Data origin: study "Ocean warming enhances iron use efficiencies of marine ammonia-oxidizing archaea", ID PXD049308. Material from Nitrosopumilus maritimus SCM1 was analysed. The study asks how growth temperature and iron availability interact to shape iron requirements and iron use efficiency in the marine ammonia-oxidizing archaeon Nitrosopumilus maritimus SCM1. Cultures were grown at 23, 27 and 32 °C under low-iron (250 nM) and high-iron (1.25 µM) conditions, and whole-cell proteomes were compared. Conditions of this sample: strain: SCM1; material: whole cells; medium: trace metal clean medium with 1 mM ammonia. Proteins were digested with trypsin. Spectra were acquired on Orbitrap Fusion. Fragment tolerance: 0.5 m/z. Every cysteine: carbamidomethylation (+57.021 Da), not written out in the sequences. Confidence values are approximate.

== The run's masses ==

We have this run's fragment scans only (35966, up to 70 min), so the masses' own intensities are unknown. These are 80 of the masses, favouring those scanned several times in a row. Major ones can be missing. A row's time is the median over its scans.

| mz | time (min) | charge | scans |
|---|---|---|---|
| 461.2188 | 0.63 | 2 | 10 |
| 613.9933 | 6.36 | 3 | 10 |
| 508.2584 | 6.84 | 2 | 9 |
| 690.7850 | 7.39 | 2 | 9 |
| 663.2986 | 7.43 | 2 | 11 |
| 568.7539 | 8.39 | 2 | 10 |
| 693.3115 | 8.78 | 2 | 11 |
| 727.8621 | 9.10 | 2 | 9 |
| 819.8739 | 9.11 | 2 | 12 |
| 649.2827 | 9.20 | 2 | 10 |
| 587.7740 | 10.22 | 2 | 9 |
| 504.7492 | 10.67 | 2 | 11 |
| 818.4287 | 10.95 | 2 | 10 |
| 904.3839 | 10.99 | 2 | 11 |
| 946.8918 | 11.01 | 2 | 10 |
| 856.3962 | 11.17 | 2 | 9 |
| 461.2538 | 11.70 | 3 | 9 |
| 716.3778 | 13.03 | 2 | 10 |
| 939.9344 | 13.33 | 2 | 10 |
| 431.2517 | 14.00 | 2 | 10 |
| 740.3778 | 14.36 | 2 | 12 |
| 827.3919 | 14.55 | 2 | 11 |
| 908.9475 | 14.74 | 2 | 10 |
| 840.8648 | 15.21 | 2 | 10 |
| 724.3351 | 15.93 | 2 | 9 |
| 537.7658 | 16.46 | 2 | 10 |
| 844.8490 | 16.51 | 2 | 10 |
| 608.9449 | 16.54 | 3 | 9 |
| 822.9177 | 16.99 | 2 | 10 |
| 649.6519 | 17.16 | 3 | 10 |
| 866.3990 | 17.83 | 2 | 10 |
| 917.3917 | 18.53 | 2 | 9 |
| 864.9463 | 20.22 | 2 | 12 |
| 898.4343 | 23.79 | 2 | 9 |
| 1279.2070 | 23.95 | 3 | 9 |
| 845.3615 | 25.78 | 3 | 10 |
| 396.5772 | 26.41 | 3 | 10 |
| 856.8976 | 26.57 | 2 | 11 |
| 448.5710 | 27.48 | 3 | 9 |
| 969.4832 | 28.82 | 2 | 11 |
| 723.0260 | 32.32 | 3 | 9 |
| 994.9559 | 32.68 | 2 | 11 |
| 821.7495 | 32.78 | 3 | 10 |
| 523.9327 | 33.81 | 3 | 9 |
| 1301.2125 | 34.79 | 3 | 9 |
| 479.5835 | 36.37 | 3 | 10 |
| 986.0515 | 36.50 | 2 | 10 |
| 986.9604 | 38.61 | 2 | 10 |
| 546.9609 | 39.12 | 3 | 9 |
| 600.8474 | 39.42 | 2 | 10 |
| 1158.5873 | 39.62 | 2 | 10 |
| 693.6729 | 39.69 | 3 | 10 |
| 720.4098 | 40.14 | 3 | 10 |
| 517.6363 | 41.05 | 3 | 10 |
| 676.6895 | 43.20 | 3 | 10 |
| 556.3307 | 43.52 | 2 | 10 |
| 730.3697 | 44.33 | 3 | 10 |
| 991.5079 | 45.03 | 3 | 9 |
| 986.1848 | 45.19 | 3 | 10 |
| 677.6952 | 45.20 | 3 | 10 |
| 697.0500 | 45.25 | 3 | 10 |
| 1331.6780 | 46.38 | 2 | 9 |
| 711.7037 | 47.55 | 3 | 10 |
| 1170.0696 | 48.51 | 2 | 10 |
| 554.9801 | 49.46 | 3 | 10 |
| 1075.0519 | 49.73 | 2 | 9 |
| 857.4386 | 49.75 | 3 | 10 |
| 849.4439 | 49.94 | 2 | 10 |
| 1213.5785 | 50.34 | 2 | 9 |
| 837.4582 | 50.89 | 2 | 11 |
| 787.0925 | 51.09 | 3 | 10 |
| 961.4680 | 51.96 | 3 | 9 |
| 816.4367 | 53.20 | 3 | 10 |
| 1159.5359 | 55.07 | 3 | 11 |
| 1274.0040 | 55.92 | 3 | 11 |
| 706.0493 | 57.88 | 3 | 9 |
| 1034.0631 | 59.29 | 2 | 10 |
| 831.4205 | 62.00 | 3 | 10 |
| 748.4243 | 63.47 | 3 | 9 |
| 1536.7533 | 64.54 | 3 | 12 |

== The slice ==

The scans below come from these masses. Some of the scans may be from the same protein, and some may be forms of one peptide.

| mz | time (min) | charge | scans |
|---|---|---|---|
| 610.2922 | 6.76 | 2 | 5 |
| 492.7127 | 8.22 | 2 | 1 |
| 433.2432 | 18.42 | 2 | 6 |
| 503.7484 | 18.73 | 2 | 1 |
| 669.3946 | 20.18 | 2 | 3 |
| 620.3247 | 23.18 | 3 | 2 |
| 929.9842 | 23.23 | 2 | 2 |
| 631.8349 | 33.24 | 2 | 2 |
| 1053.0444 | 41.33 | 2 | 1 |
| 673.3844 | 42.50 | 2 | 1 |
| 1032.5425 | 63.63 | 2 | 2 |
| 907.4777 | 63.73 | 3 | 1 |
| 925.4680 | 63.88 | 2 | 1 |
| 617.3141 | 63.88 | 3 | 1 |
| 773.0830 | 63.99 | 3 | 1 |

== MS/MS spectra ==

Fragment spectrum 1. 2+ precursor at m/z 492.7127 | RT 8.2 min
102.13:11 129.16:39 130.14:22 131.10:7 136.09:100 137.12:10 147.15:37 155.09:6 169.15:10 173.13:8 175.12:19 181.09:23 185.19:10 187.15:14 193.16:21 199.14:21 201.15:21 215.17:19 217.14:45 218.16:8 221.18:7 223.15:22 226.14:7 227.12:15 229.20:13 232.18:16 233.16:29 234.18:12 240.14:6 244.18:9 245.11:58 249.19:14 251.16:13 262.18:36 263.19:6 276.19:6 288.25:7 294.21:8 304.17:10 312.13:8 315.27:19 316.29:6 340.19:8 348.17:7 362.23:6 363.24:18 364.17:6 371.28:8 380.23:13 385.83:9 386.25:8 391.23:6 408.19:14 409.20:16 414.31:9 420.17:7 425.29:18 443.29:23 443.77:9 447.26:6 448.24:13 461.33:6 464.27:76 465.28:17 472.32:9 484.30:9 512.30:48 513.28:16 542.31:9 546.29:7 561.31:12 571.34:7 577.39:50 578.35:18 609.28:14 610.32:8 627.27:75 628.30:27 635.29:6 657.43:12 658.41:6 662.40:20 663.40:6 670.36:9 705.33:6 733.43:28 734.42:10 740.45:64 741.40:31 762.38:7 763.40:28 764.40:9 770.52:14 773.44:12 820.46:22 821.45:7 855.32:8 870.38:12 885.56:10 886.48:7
Ions assigned:
147.15 → y1
262.18 → y2
425.29 → y3
512.30 → y4
627.27 → y5
740.45 → y6
855.32 → y7
245.11 → b2
129.16 → y1-H2O
244.18 → y2-H2O
408.19 → y3-NH3
609.28 → y5-H2O
227.12 → b2-H2O
340.19 → b3-H2O
542.31 → b5-H2O
705.33 → b6-H2O
102.13 → a1
217.14 → a2
136.09 → imm(Y)
513.28 → y4 isotope
628.30 → y5 isotope
741.40 → y6 isotope
What it could be:
- EDLDSYDK	near certain, 99%
Source protein: Uncharacterized protein (Nmar_0630, A9A397)

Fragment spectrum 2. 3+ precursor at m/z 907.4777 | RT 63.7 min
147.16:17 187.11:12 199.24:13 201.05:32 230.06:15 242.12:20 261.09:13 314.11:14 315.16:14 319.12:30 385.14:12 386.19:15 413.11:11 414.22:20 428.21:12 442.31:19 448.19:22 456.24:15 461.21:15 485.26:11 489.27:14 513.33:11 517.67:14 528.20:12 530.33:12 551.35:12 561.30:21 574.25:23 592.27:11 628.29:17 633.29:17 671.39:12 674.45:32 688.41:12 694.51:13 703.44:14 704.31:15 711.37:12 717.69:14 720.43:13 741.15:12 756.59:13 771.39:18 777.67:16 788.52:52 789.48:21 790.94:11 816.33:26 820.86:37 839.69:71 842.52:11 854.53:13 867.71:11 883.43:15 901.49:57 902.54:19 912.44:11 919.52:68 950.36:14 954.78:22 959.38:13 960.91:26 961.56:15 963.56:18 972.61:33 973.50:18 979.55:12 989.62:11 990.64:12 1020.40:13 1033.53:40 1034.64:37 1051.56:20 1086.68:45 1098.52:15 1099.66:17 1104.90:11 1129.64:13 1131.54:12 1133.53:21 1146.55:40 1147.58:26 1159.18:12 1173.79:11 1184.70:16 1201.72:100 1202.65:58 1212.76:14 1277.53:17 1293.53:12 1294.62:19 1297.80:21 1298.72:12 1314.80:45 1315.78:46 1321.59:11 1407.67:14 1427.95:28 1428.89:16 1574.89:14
Ions assigned:
147.16 → y1
319.12 → y3
448.19 → y4
561.30 → y5
674.45 → y6
788.52 → y7
972.61 → y9
1086.68 → y10
1201.72 → y11
1314.80 → y12
1427.95 → y13
1574.89 → y14
1104.90 → y19²⁺
201.05 → b2
442.31 → b4
513.33 → b5
628.29 → b6
919.52 → b8
1033.53 → b9
1146.55 → b10
1184.70 → y11-NH3
789.48 → y7 isotope
973.50 → y9 isotope
1147.58 → b10 isotope
1202.65 → y11 isotope
1315.78 → y12 isotope
1428.89 → y13 isotope
What it could be:
- AELQADYQNLFLIDNALNILETAK	near certain, 99%
Source protein: Uncharacterized protein (Nmar_0630, A9A397)

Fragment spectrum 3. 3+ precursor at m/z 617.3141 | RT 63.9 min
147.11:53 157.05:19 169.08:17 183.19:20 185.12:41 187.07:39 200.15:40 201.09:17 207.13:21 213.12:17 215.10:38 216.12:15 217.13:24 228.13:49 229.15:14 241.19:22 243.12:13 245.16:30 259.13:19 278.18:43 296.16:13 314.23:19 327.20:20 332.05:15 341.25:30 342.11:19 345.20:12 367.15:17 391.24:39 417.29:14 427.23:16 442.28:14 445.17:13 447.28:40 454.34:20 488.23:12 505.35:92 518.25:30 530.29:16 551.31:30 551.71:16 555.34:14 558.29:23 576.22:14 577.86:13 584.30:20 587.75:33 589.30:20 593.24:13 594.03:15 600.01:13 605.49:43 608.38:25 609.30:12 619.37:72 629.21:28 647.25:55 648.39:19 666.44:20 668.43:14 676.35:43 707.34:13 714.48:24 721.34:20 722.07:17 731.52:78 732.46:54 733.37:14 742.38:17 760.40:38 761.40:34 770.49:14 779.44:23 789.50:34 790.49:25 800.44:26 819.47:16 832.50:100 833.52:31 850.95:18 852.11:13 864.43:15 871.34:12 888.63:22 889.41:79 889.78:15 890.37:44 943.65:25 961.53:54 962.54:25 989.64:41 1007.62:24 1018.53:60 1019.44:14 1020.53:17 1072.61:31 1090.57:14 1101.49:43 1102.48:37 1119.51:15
Ions assigned:
147.11 → y1
278.18 → y2
391.24 → y3
505.35 → y4
731.52 → y6
832.50 → y7
961.53 → y8
1090.57 → y9
169.08 → b2
518.25 → b5
647.25 → b6
760.40 → b7
889.41 → b8
445.17 → b8²⁺
1018.53 → b9
1119.51 → b10
488.23 → y4-NH3
714.48 → y6-NH3
742.38 → b7-H2O
228.13 → a3
648.39 → b6 isotope
833.52 → y7 isotope
962.54 → y8 isotope
1019.44 → b9 isotope
What it could be:
- APSFDELEETLLNLMK	near certain, 99%
Source protein: Uncharacterized protein (Nmar_0630, A9A397)

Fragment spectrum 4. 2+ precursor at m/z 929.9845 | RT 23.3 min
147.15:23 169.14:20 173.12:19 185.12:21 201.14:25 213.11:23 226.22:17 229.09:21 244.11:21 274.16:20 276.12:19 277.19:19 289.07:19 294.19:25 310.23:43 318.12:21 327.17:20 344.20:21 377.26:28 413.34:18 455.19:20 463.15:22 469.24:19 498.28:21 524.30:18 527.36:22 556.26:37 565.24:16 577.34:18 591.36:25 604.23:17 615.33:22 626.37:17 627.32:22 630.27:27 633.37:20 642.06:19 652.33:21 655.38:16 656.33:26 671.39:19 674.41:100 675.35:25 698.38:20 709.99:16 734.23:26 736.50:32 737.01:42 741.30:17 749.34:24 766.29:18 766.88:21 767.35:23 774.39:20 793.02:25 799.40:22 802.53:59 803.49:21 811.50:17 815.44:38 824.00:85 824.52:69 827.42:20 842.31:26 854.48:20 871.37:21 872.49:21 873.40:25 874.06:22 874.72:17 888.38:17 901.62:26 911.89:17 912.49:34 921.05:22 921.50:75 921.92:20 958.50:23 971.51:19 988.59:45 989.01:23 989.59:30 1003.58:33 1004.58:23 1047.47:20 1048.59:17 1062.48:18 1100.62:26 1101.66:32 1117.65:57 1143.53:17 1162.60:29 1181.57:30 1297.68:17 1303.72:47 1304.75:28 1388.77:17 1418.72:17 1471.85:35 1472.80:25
Ions assigned:
147.15 → y1
276.12 → y2
377.26 → y3
577.34 → y5
674.41 → y6
802.53 → y7
901.62 → y8
988.59 → y9
1117.65 → y10
1303.72 → y11
1418.72 → y12
709.99 → y12²⁺
766.88 → y13²⁺
824.00 → y14²⁺
213.11 → b2
327.17 → b3
556.26 → b5
871.37 → b7
958.50 → b8
1100.62 → y10-NH3
310.23 → b3-NH3
854.48 → b7-NH3
185.12 → a2
413.34 → a4
921.05 → precursor-H2O²⁺
675.35 → y6 isotope
803.49 → y7 isotope
1304.75 → y11 isotope
What it could be:
- LVNNDWESVKPSLTEK	near certain, 99%
Source protein: Uncharacterized protein (Nmar_0630, A9A397)

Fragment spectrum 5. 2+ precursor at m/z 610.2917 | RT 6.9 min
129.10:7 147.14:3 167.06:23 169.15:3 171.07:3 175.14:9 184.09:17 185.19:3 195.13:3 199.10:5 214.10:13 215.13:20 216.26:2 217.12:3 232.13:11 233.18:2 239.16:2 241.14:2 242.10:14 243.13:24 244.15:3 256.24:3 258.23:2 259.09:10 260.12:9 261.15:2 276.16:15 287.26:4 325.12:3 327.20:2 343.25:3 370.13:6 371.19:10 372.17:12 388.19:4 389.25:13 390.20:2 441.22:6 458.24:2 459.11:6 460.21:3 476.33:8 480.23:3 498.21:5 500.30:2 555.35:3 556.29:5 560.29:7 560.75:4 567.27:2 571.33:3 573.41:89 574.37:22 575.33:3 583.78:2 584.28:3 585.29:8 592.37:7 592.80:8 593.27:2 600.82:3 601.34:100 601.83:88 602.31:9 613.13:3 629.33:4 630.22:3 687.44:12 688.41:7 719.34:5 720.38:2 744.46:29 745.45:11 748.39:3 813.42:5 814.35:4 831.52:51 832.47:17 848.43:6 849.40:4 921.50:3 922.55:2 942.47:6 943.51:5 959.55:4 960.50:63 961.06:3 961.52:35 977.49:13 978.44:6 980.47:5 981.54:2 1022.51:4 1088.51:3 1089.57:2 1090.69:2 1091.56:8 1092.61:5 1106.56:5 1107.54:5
Ions assigned:
175.14 → y1
276.16 → y2
573.41 → y5
687.44 → y6
744.46 → y7
831.52 → y8
960.50 → y9
1091.56 → y10
260.12 → b2
258.23 → y2-H2O
555.35 → y5-H2O
942.47 → y9-H2O
242.10 → b2-H2O
243.13 → b2-NH3
371.19 → b3-H2O
372.17 → b3-NH3
629.33 → b6-H2O
232.13 → a2
389.25 → b3 or y3
601.34 → precursor-H2O²⁺
574.37 → y5 isotope
688.41 → y6 isotope
745.45 → y7 isotope
832.47 → y8 isotope
1092.61 → y10 isotope
What it could be:
- QMESGNPSITR	near certain, 99%
Source protein: Uncharacterized protein (Nmar_0630, A9A397)

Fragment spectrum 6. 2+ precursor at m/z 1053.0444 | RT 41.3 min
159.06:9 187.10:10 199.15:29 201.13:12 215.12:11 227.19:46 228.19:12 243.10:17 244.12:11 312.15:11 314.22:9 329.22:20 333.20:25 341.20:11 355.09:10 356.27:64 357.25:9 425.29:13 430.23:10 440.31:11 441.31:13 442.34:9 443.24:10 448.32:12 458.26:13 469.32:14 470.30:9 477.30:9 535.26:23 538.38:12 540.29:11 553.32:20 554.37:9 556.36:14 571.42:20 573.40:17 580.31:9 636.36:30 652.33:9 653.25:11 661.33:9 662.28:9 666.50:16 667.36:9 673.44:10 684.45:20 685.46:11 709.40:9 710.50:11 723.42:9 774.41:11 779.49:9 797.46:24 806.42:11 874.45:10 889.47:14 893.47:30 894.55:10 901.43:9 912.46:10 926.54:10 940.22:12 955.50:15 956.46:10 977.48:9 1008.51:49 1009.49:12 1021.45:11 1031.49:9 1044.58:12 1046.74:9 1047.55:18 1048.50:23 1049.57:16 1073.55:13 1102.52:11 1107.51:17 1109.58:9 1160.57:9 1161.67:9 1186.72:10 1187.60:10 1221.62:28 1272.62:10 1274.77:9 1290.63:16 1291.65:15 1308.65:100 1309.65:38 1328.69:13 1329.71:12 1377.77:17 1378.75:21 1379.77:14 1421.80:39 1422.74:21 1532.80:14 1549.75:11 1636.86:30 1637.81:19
Ions assigned:
333.20 → y2
448.32 → y3
535.26 → y4
636.36 → y5
806.42 → y7
893.47 → y8
1008.51 → y9
1107.51 → y10
1221.62 → y11
1308.65 → y12
1421.80 → y13
1549.75 → y14
1636.86 → y15
940.22 → y17²⁺
227.19 → b2
356.27 → b3
469.32 → b4
556.36 → b5
684.45 → b6
797.46 → b7
430.23 → y3-H2O
1290.63 → y12-H2O
1532.80 → y14-NH3
538.38 → b5-H2O
666.50 → b6-H2O
779.49 → b7-H2O
199.15 → a2
441.31 → a4
159.06 → imm(W)
357.25 → b3 isotope
685.46 → b6 isotope
894.55 → y8 isotope
1009.49 → y9 isotope
1309.65 → y12 isotope
1422.74 → y13 isotope
1637.81 → y15 isotope
What it could be:
- IIEISQISNVDSGLTSDWK	near certain, 99%
Source protein: Uncharacterized protein (Nmar_0630, A9A397)

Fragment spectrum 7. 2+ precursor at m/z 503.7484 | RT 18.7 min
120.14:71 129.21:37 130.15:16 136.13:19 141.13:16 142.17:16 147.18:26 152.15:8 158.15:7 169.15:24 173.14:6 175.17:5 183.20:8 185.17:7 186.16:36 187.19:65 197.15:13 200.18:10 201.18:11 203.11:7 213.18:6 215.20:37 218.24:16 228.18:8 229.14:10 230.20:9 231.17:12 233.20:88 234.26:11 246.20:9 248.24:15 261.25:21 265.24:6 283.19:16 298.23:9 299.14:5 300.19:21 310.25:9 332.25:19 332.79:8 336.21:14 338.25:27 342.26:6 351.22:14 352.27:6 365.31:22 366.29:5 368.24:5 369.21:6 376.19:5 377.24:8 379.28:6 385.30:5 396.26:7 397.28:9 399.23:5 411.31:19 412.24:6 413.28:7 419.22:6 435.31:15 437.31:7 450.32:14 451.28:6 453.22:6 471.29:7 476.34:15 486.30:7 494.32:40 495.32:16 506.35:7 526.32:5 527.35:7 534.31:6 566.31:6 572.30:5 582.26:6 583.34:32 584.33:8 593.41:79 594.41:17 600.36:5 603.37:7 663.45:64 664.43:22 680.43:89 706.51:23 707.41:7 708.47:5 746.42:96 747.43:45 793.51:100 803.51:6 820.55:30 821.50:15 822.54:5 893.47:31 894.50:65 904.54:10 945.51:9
Ions assigned:
147.18 → y1
248.24 → y2
411.31 → y3
526.32 → y4
583.34 → y5
746.42 → y6
893.47 → y7
261.25 → b2
129.21 → y1-H2O
231.17 → y2-NH3
566.31 → y5-NH3
233.20 → a2
396.26 → a3
494.32 → precursor-H2O²⁺
120.14 → imm(F)
136.13 → imm(Y)
412.24 → y3 isotope
584.33 → y5 isotope
747.43 → y6 isotope
What it could be:
- LFYGDYTK	near certain, 99%
Source protein: Uncharacterized protein (Nmar_0630, A9A397)

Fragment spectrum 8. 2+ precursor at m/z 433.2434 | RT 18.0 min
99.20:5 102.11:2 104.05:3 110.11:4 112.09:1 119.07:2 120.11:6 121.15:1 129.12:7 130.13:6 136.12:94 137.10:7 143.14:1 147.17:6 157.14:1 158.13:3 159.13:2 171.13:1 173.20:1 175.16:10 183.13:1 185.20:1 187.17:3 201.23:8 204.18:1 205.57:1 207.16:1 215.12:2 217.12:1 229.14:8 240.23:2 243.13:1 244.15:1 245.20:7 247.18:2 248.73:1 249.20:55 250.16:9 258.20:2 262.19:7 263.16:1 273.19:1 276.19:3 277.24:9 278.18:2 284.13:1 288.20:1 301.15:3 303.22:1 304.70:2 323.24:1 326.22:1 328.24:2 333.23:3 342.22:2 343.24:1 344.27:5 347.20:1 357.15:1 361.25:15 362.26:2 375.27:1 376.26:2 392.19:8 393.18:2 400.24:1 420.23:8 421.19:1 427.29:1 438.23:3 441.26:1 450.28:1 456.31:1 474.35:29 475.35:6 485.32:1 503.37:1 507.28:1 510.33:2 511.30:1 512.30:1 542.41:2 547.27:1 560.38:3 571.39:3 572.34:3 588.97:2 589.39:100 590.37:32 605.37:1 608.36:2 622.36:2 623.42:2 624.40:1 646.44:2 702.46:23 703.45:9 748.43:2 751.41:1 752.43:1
Ions assigned:
175.16 → y1
262.19 → y2
361.25 → y3
474.35 → y4
589.39 → y5
702.46 → y6
277.24 → b2
392.19 → b3
158.13 → y1-NH3
245.20 → y2-NH3
344.27 → y3-NH3
571.39 → y5-H2O
249.20 → a2
362.26 → y3 isotope
393.18 → b3 isotope
475.35 → y4 isotope
590.37 → y5 isotope
703.45 → y6 isotope
What it could be:
- YLDIVSR	near certain, 99%
Source protein: Uncharacterized protein (Nmar_0630, A9A397)

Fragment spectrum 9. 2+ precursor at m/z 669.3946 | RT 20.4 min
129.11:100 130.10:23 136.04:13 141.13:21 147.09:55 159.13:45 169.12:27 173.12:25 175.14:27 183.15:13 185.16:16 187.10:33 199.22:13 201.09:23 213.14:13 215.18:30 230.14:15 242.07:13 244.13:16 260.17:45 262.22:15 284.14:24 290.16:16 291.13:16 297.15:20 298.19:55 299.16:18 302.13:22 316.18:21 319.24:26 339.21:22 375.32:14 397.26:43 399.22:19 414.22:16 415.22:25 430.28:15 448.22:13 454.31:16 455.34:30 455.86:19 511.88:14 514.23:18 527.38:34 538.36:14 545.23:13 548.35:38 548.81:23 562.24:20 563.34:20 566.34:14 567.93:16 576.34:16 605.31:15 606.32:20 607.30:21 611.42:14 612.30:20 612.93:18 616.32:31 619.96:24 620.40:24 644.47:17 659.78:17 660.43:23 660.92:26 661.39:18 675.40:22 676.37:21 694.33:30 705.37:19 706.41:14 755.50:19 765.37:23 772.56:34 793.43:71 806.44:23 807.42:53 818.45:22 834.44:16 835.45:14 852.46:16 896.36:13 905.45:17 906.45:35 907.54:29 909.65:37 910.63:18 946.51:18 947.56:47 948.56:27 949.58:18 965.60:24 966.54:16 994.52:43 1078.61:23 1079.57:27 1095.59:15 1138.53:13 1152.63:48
Ions assigned:
147.09 → y1
260.17 → y2
644.47 → y6
772.56 → y7
909.65 → y8
455.34 → y8²⁺
511.88 → y9²⁺
576.34 → y10²⁺
619.96 → y11²⁺
187.10 → b2
316.18 → b3
566.34 → b5
694.33 → b6
765.37 → b7
852.46 → b8
1078.61 → b10
129.11 → y1-H2O
755.50 → y7-NH3
169.12 → b2-H2O
298.19 → b3-H2O
548.35 → b5-H2O
834.44 → b8-H2O
159.13 → a2
538.36 → a5
660.43 → precursor-H2O²⁺
910.63 → y8 isotope
What it could be:
- VSELHQASIILK	near certain, 99%
Source protein: Uncharacterized protein (Nmar_0630, A9A397)

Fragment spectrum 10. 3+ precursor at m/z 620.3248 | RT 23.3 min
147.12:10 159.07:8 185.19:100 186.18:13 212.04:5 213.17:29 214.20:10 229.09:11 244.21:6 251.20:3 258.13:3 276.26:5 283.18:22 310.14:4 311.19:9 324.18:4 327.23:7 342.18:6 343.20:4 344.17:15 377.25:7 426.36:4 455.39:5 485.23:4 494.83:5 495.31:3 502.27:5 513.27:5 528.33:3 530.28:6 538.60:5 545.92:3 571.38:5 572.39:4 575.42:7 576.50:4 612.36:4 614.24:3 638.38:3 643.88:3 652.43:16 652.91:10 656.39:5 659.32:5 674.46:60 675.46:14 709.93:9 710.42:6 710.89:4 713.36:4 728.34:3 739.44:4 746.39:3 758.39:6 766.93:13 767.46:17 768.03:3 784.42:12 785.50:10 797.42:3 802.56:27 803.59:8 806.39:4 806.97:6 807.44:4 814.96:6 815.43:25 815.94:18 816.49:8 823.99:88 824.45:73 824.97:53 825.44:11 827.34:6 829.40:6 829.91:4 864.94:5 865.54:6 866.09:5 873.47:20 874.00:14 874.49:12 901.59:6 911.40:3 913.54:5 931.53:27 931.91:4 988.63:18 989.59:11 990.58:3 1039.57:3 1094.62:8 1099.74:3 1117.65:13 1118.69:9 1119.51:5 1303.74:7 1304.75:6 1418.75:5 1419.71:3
Same neutral mass as scan 4, in a different charge state and at about the same time. Shared peaks include that scan's y8, y9, y10, y11, y12, y12²⁺, y13²⁺ and y14²⁺.
Ions assigned:
147.12 → y1
276.26 → y2
377.25 → y3
674.46 → y6
802.56 → y7
901.59 → y8
988.63 → y9
494.83 → y9²⁺
1117.65 → y10
1303.74 → y11
652.43 → y11²⁺
1418.75 → y12
709.93 → y12²⁺
766.93 → y13²⁺
823.99 → y14²⁺
873.47 → y15²⁺
213.17 → b2
327.23 → b3
656.39 → y6-H2O
1039.57 → b9-H2O
185.19 → a2
159.07 → imm(W)
675.46 → y6 isotope
803.59 → y7 isotope
989.59 → y9 isotope
1118.69 → y10 isotope
1304.75 → y11 isotope
1419.71 → y12 isotope
What it could be:
- LVNNDWESVKPSLTEK	near certain, 99%
Source protein: Uncharacterized protein (Nmar_0630, A9A397)

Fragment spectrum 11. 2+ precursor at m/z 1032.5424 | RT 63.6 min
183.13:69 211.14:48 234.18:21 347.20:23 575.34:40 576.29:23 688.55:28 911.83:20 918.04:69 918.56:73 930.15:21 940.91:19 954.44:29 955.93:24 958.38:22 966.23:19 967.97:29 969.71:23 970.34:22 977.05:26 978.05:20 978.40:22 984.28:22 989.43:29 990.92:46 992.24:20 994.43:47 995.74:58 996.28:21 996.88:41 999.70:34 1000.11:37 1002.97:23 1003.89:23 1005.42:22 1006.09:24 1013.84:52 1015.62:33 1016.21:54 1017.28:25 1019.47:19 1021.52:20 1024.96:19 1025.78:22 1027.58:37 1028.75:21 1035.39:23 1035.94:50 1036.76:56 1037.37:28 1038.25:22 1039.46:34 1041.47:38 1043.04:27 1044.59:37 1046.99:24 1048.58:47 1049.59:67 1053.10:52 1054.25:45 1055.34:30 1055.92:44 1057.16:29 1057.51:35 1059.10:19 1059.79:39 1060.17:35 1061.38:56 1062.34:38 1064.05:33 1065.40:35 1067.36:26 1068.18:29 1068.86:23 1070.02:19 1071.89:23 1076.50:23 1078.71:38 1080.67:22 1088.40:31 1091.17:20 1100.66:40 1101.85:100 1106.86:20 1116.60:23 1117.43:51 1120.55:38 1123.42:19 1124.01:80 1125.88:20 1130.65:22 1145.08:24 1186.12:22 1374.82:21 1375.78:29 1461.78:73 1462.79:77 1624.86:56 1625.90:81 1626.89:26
Ions assigned:
234.18 → y2
347.20 → y3
575.34 → y5
688.55 → y6
1374.82 → y12
1461.78 → y13
1624.86 → y14
918.04 → y16²⁺
1116.60 → b11-H2O
1462.79 → y13 isotope
What it could be:
- GTAPIYSDDITELIDLLSK	very likely, 90%
Source protein: Uncharacterized protein (Nmar_0630, A9A397)

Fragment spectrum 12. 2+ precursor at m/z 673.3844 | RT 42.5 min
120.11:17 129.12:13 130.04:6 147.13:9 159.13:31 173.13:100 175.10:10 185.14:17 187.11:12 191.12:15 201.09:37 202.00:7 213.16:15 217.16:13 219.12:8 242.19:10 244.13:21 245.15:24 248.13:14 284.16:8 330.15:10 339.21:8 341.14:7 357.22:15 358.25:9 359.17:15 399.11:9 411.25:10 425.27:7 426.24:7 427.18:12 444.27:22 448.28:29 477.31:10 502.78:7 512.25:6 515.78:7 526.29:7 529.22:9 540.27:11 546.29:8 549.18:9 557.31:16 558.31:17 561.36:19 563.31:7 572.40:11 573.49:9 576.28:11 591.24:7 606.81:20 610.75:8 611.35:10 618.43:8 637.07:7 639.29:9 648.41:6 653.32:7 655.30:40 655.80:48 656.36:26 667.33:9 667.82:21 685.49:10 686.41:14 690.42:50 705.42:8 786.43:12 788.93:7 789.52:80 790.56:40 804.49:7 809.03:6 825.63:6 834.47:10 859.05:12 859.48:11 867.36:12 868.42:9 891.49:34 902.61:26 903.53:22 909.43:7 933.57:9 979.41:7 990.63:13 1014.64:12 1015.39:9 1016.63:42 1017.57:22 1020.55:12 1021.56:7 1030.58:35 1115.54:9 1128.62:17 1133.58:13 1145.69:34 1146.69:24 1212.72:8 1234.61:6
Ions assigned:
147.13 → y1
248.13 → y2
448.28 → y4
561.36 → y5
690.42 → y6
789.52 → y7
902.61 → y8
1016.63 → y9
1145.69 → y10
201.09 → b2
330.15 → b3
444.27 → b4
557.31 → b5
129.12 → y1-H2O
1128.62 → y10-NH3
427.18 → b4-NH3
540.27 → b5-NH3
639.29 → b6-NH3
173.13 → a2
790.56 → y7 isotope
1017.57 → y9 isotope
1146.69 → y10 isotope
What it could be:
- SLENLVELSLTK	near certain, 99%
Source protein: Uncharacterized protein (Nmar_0630, A9A397)

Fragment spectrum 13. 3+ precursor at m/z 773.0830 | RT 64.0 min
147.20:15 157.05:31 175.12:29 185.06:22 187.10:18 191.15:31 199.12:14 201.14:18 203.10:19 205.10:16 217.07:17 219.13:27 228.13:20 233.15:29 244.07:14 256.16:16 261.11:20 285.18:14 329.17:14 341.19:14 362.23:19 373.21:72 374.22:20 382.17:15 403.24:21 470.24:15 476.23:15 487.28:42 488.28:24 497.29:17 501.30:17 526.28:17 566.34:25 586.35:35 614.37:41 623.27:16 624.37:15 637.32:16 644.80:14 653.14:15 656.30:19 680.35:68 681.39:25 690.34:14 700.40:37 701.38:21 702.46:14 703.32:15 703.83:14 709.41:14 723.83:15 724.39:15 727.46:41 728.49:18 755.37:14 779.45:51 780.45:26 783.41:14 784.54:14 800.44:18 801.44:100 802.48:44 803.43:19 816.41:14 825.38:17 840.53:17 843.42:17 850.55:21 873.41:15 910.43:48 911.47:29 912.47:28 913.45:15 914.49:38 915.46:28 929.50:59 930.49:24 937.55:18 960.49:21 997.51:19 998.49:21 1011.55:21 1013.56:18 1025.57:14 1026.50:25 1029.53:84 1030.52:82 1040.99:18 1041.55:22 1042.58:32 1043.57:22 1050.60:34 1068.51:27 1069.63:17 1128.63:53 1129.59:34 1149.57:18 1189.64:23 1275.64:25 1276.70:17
Ions assigned:
147.20 → y1
373.21 → y3
187.10 → y3²⁺
487.28 → y4
586.35 → y5
700.40 → y6
801.44 → y7
914.49 → y8
1029.53 → y9
1128.63 → y10
1275.64 → y11
203.10 → b2
501.30 → b5
614.37 → b6
727.46 → b7
929.50 → b9
1042.58 → b10
1189.64 → b11
644.80 → b12²⁺
470.24 → y4-NH3
783.41 → y7-H2O
1011.55 → y9-H2O
185.06 → b2-H2O
256.16 → b3-H2O
709.41 → b7-H2O
175.12 → a2
374.22 → y3 isotope
701.38 → y6 isotope
728.49 → b7 isotope
802.48 → y7 isotope
915.46 → y8 isotope
930.49 → b9 isotope
1043.57 → b10 isotope
1129.59 → y10 isotope
1276.70 → y11 isotope
What it could be:
- TTAINLLSDIFVDITNVNPEK	near certain, 99%
Source protein: Uncharacterized protein (Nmar_0630, A9A397)

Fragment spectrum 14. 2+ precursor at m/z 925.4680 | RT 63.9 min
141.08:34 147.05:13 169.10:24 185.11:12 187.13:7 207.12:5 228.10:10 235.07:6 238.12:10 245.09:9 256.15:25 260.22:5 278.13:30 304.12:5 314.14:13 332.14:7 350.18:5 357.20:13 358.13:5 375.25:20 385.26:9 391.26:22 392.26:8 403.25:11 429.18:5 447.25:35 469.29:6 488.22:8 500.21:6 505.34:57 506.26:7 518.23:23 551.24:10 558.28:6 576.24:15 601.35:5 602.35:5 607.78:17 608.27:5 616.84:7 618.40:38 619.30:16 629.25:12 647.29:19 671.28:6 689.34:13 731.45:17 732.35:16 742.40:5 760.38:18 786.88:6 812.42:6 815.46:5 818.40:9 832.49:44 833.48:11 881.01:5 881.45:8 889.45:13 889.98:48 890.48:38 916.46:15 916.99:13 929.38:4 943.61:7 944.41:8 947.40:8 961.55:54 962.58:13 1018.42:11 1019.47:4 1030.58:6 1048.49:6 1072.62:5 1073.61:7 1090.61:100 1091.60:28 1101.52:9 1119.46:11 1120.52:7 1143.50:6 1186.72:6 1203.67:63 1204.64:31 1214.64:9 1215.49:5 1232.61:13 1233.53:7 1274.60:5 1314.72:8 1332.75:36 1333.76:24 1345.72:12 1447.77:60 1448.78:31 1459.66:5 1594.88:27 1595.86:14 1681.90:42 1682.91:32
Same neutral mass as scan 3, at another charge and at about the same time. Shared peaks include scan 3's y1, y2, y3, y4, y6, y7, y8 and y9.
Ions assigned:
147.05 → y1
278.13 → y2
391.26 → y3
505.34 → y4
618.40 → y5
731.45 → y6
832.49 → y7
961.55 → y8
1090.61 → y9
1203.67 → y10
602.35 → y10²⁺
1332.75 → y11
1447.77 → y12
1594.88 → y13
1681.90 → y14
889.98 → y15²⁺
169.10 → b2
256.15 → b3
403.25 → b4
518.23 → b5
647.29 → b6
760.38 → b7
889.45 → b8
1018.42 → b9
1119.46 → b10
1232.61 → b11
1345.72 → b12
1459.66 → b13
260.22 → y2-H2O
488.22 → y4-NH3
601.35 → y5-NH3
815.46 → y7-NH3
943.61 → y8-H2O
1072.62 → y9-H2O
1073.61 → y9-NH3
1186.72 → y10-NH3
1314.72 → y11-H2O
881.01 → y15-H2O²⁺
238.12 → b3-H2O
385.26 → b4-H2O
500.21 → b5-H2O
629.25 → b6-H2O
742.40 → b7-H2O
1101.52 → b10-H2O
1214.64 → b11-H2O
141.08 → a2
228.10 → a3
375.25 → a4
916.46 → precursor-H2O²⁺
506.26 → y4 isotope
833.48 → y7 isotope
962.58 → y8 isotope
1019.47 → b9 isotope
1091.60 → y9 isotope
1120.52 → b10 isotope
1204.64 → y10 isotope
1215.49 → b11-H2O isotope
1233.53 → b11 isotope
1333.76 → y11 isotope
1448.78 → y12 isotope
1595.86 → y13 isotope
1682.91 → y14 isotope
What it could be:
- APSFDELEETLLNLMK	near certain, 99%
Source protein: Uncharacterized protein (Nmar_0630, A9A397)

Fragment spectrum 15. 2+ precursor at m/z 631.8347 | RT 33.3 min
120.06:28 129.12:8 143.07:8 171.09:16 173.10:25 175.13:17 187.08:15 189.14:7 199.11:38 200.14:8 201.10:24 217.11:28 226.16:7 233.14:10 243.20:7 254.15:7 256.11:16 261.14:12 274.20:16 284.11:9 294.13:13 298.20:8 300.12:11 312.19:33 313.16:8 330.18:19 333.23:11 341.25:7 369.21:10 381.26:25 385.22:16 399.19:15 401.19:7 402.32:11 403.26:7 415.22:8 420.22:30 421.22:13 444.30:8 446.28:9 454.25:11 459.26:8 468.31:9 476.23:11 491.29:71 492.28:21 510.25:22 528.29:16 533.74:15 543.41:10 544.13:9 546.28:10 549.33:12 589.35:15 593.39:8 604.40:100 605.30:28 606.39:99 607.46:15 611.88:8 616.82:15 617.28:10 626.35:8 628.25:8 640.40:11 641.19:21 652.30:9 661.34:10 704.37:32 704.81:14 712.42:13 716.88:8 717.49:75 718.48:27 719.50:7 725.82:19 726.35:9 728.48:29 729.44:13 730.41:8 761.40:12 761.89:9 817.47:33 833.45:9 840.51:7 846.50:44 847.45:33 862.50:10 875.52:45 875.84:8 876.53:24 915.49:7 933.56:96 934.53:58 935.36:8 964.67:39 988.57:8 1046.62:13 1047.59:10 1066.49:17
Ions assigned:
175.13 → y1
333.23 → y3
420.22 → y4
491.29 → y5
604.40 → y6
717.49 → y7
846.50 → y8
933.56 → y9
1046.62 → y10
217.11 → b2
330.18 → b3
546.28 → b5
915.49 → y9-H2O
199.11 → b2-H2O
312.19 → b3-H2O
399.19 → b4-H2O
528.29 → b5-H2O
189.14 → a2
492.28 → y5 isotope
605.30 → y6 isotope
718.48 → y7 isotope
934.53 → y9 isotope
1047.59 → y10 isotope
What it could be:
- ESISELLASSAR	near certain, 99%
Source protein: Uncharacterized protein (Nmar_0630, A9A397)

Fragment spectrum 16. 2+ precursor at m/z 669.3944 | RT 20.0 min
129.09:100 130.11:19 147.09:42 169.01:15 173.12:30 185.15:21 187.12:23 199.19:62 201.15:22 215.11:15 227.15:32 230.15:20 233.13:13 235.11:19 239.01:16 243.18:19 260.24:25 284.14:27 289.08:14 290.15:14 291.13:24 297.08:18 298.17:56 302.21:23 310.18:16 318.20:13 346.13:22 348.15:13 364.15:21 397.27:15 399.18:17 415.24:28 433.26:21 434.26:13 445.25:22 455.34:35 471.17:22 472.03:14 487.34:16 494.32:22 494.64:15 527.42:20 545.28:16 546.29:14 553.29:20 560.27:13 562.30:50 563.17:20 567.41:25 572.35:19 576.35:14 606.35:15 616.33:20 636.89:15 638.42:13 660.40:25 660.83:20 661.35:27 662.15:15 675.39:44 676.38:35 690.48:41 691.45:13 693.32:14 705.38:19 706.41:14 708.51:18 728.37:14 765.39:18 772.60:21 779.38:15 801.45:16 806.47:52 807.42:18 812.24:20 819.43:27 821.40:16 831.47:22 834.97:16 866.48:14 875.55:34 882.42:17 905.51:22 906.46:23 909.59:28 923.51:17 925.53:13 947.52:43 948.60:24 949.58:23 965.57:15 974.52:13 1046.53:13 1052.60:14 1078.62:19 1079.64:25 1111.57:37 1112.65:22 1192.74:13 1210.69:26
The same precursor as scan 9 and at about the same time. Recurring here: that scan's b2, b7, b10, y1, y2, y7, y8 and y8²⁺.
Ions assigned:
147.09 → y1
260.24 → y2
772.60 → y7
909.59 → y8
455.34 → y8²⁺
187.12 → b2
765.39 → b7
965.57 → b9
1078.62 → b10
129.09 → y1-H2O
243.18 → y2-NH3
169.01 → b2-H2O
298.17 → b3-H2O
947.52 → b9-H2O
660.40 → precursor-H2O²⁺
948.60 → b9-H2O isotope
What it could be:
- VSELHQASIILK	near certain, 99%
Source protein: Uncharacterized protein (Nmar_0630, A9A397)

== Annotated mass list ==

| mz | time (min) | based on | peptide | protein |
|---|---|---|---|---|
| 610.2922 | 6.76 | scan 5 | QMESGNPSITR | Uncharacterized protein (A9A397) |
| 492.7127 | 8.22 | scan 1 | EDLDSYDK | Uncharacterized protein (A9A397) |
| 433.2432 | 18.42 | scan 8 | YLDIVSR | Uncharacterized protein (A9A397) |
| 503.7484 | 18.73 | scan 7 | LFYGDYTK | Uncharacterized protein (A9A397) |
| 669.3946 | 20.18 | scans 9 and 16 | VSELHQASIILK | Uncharacterized protein (A9A397) |
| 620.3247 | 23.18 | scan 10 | LVNNDWESVKPSLTEK | Uncharacterized protein (A9A397) |
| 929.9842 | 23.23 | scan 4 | LVNNDWESVKPSLTEK | Uncharacterized protein (A9A397) |
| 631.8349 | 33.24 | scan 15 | ESISELLASSAR | Uncharacterized protein (A9A397) |
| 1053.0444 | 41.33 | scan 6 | IIEISQISNVDSGLTSDWK | Uncharacterized protein (A9A397) |
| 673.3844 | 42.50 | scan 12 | SLENLVELSLTK | Uncharacterized protein (A9A397) |
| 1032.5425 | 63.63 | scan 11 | GTAPIYSDDITELIDLLSK | Uncharacterized protein (A9A397) |
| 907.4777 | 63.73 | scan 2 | AELQADYQNLFLIDNALNILETAK | Uncharacterized protein (A9A397) |
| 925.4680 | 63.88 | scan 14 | APSFDELEETLLNLMK | Uncharacterized protein (A9A397) |
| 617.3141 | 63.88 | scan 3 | APSFDELEETLLNLMK | Uncharacterized protein (A9A397) |
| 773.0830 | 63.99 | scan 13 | TTAINLLSDIFVDITNVNPEK | Uncharacterized protein (A9A397) |

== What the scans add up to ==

- Scans 1, 2, 3, 4, 5, 6, 7, 8, 9, 10, 11, 12, 13, 14, 15 and 16: 13 peptides of Uncharacterized protein (Nmar_0630, A9A397). These scans cover residues 90-97, 221-241, 247-262, 283-301, 304-310, 318-357, 423-441, 491-525, 545-552 and 568-579 of its 970 residues.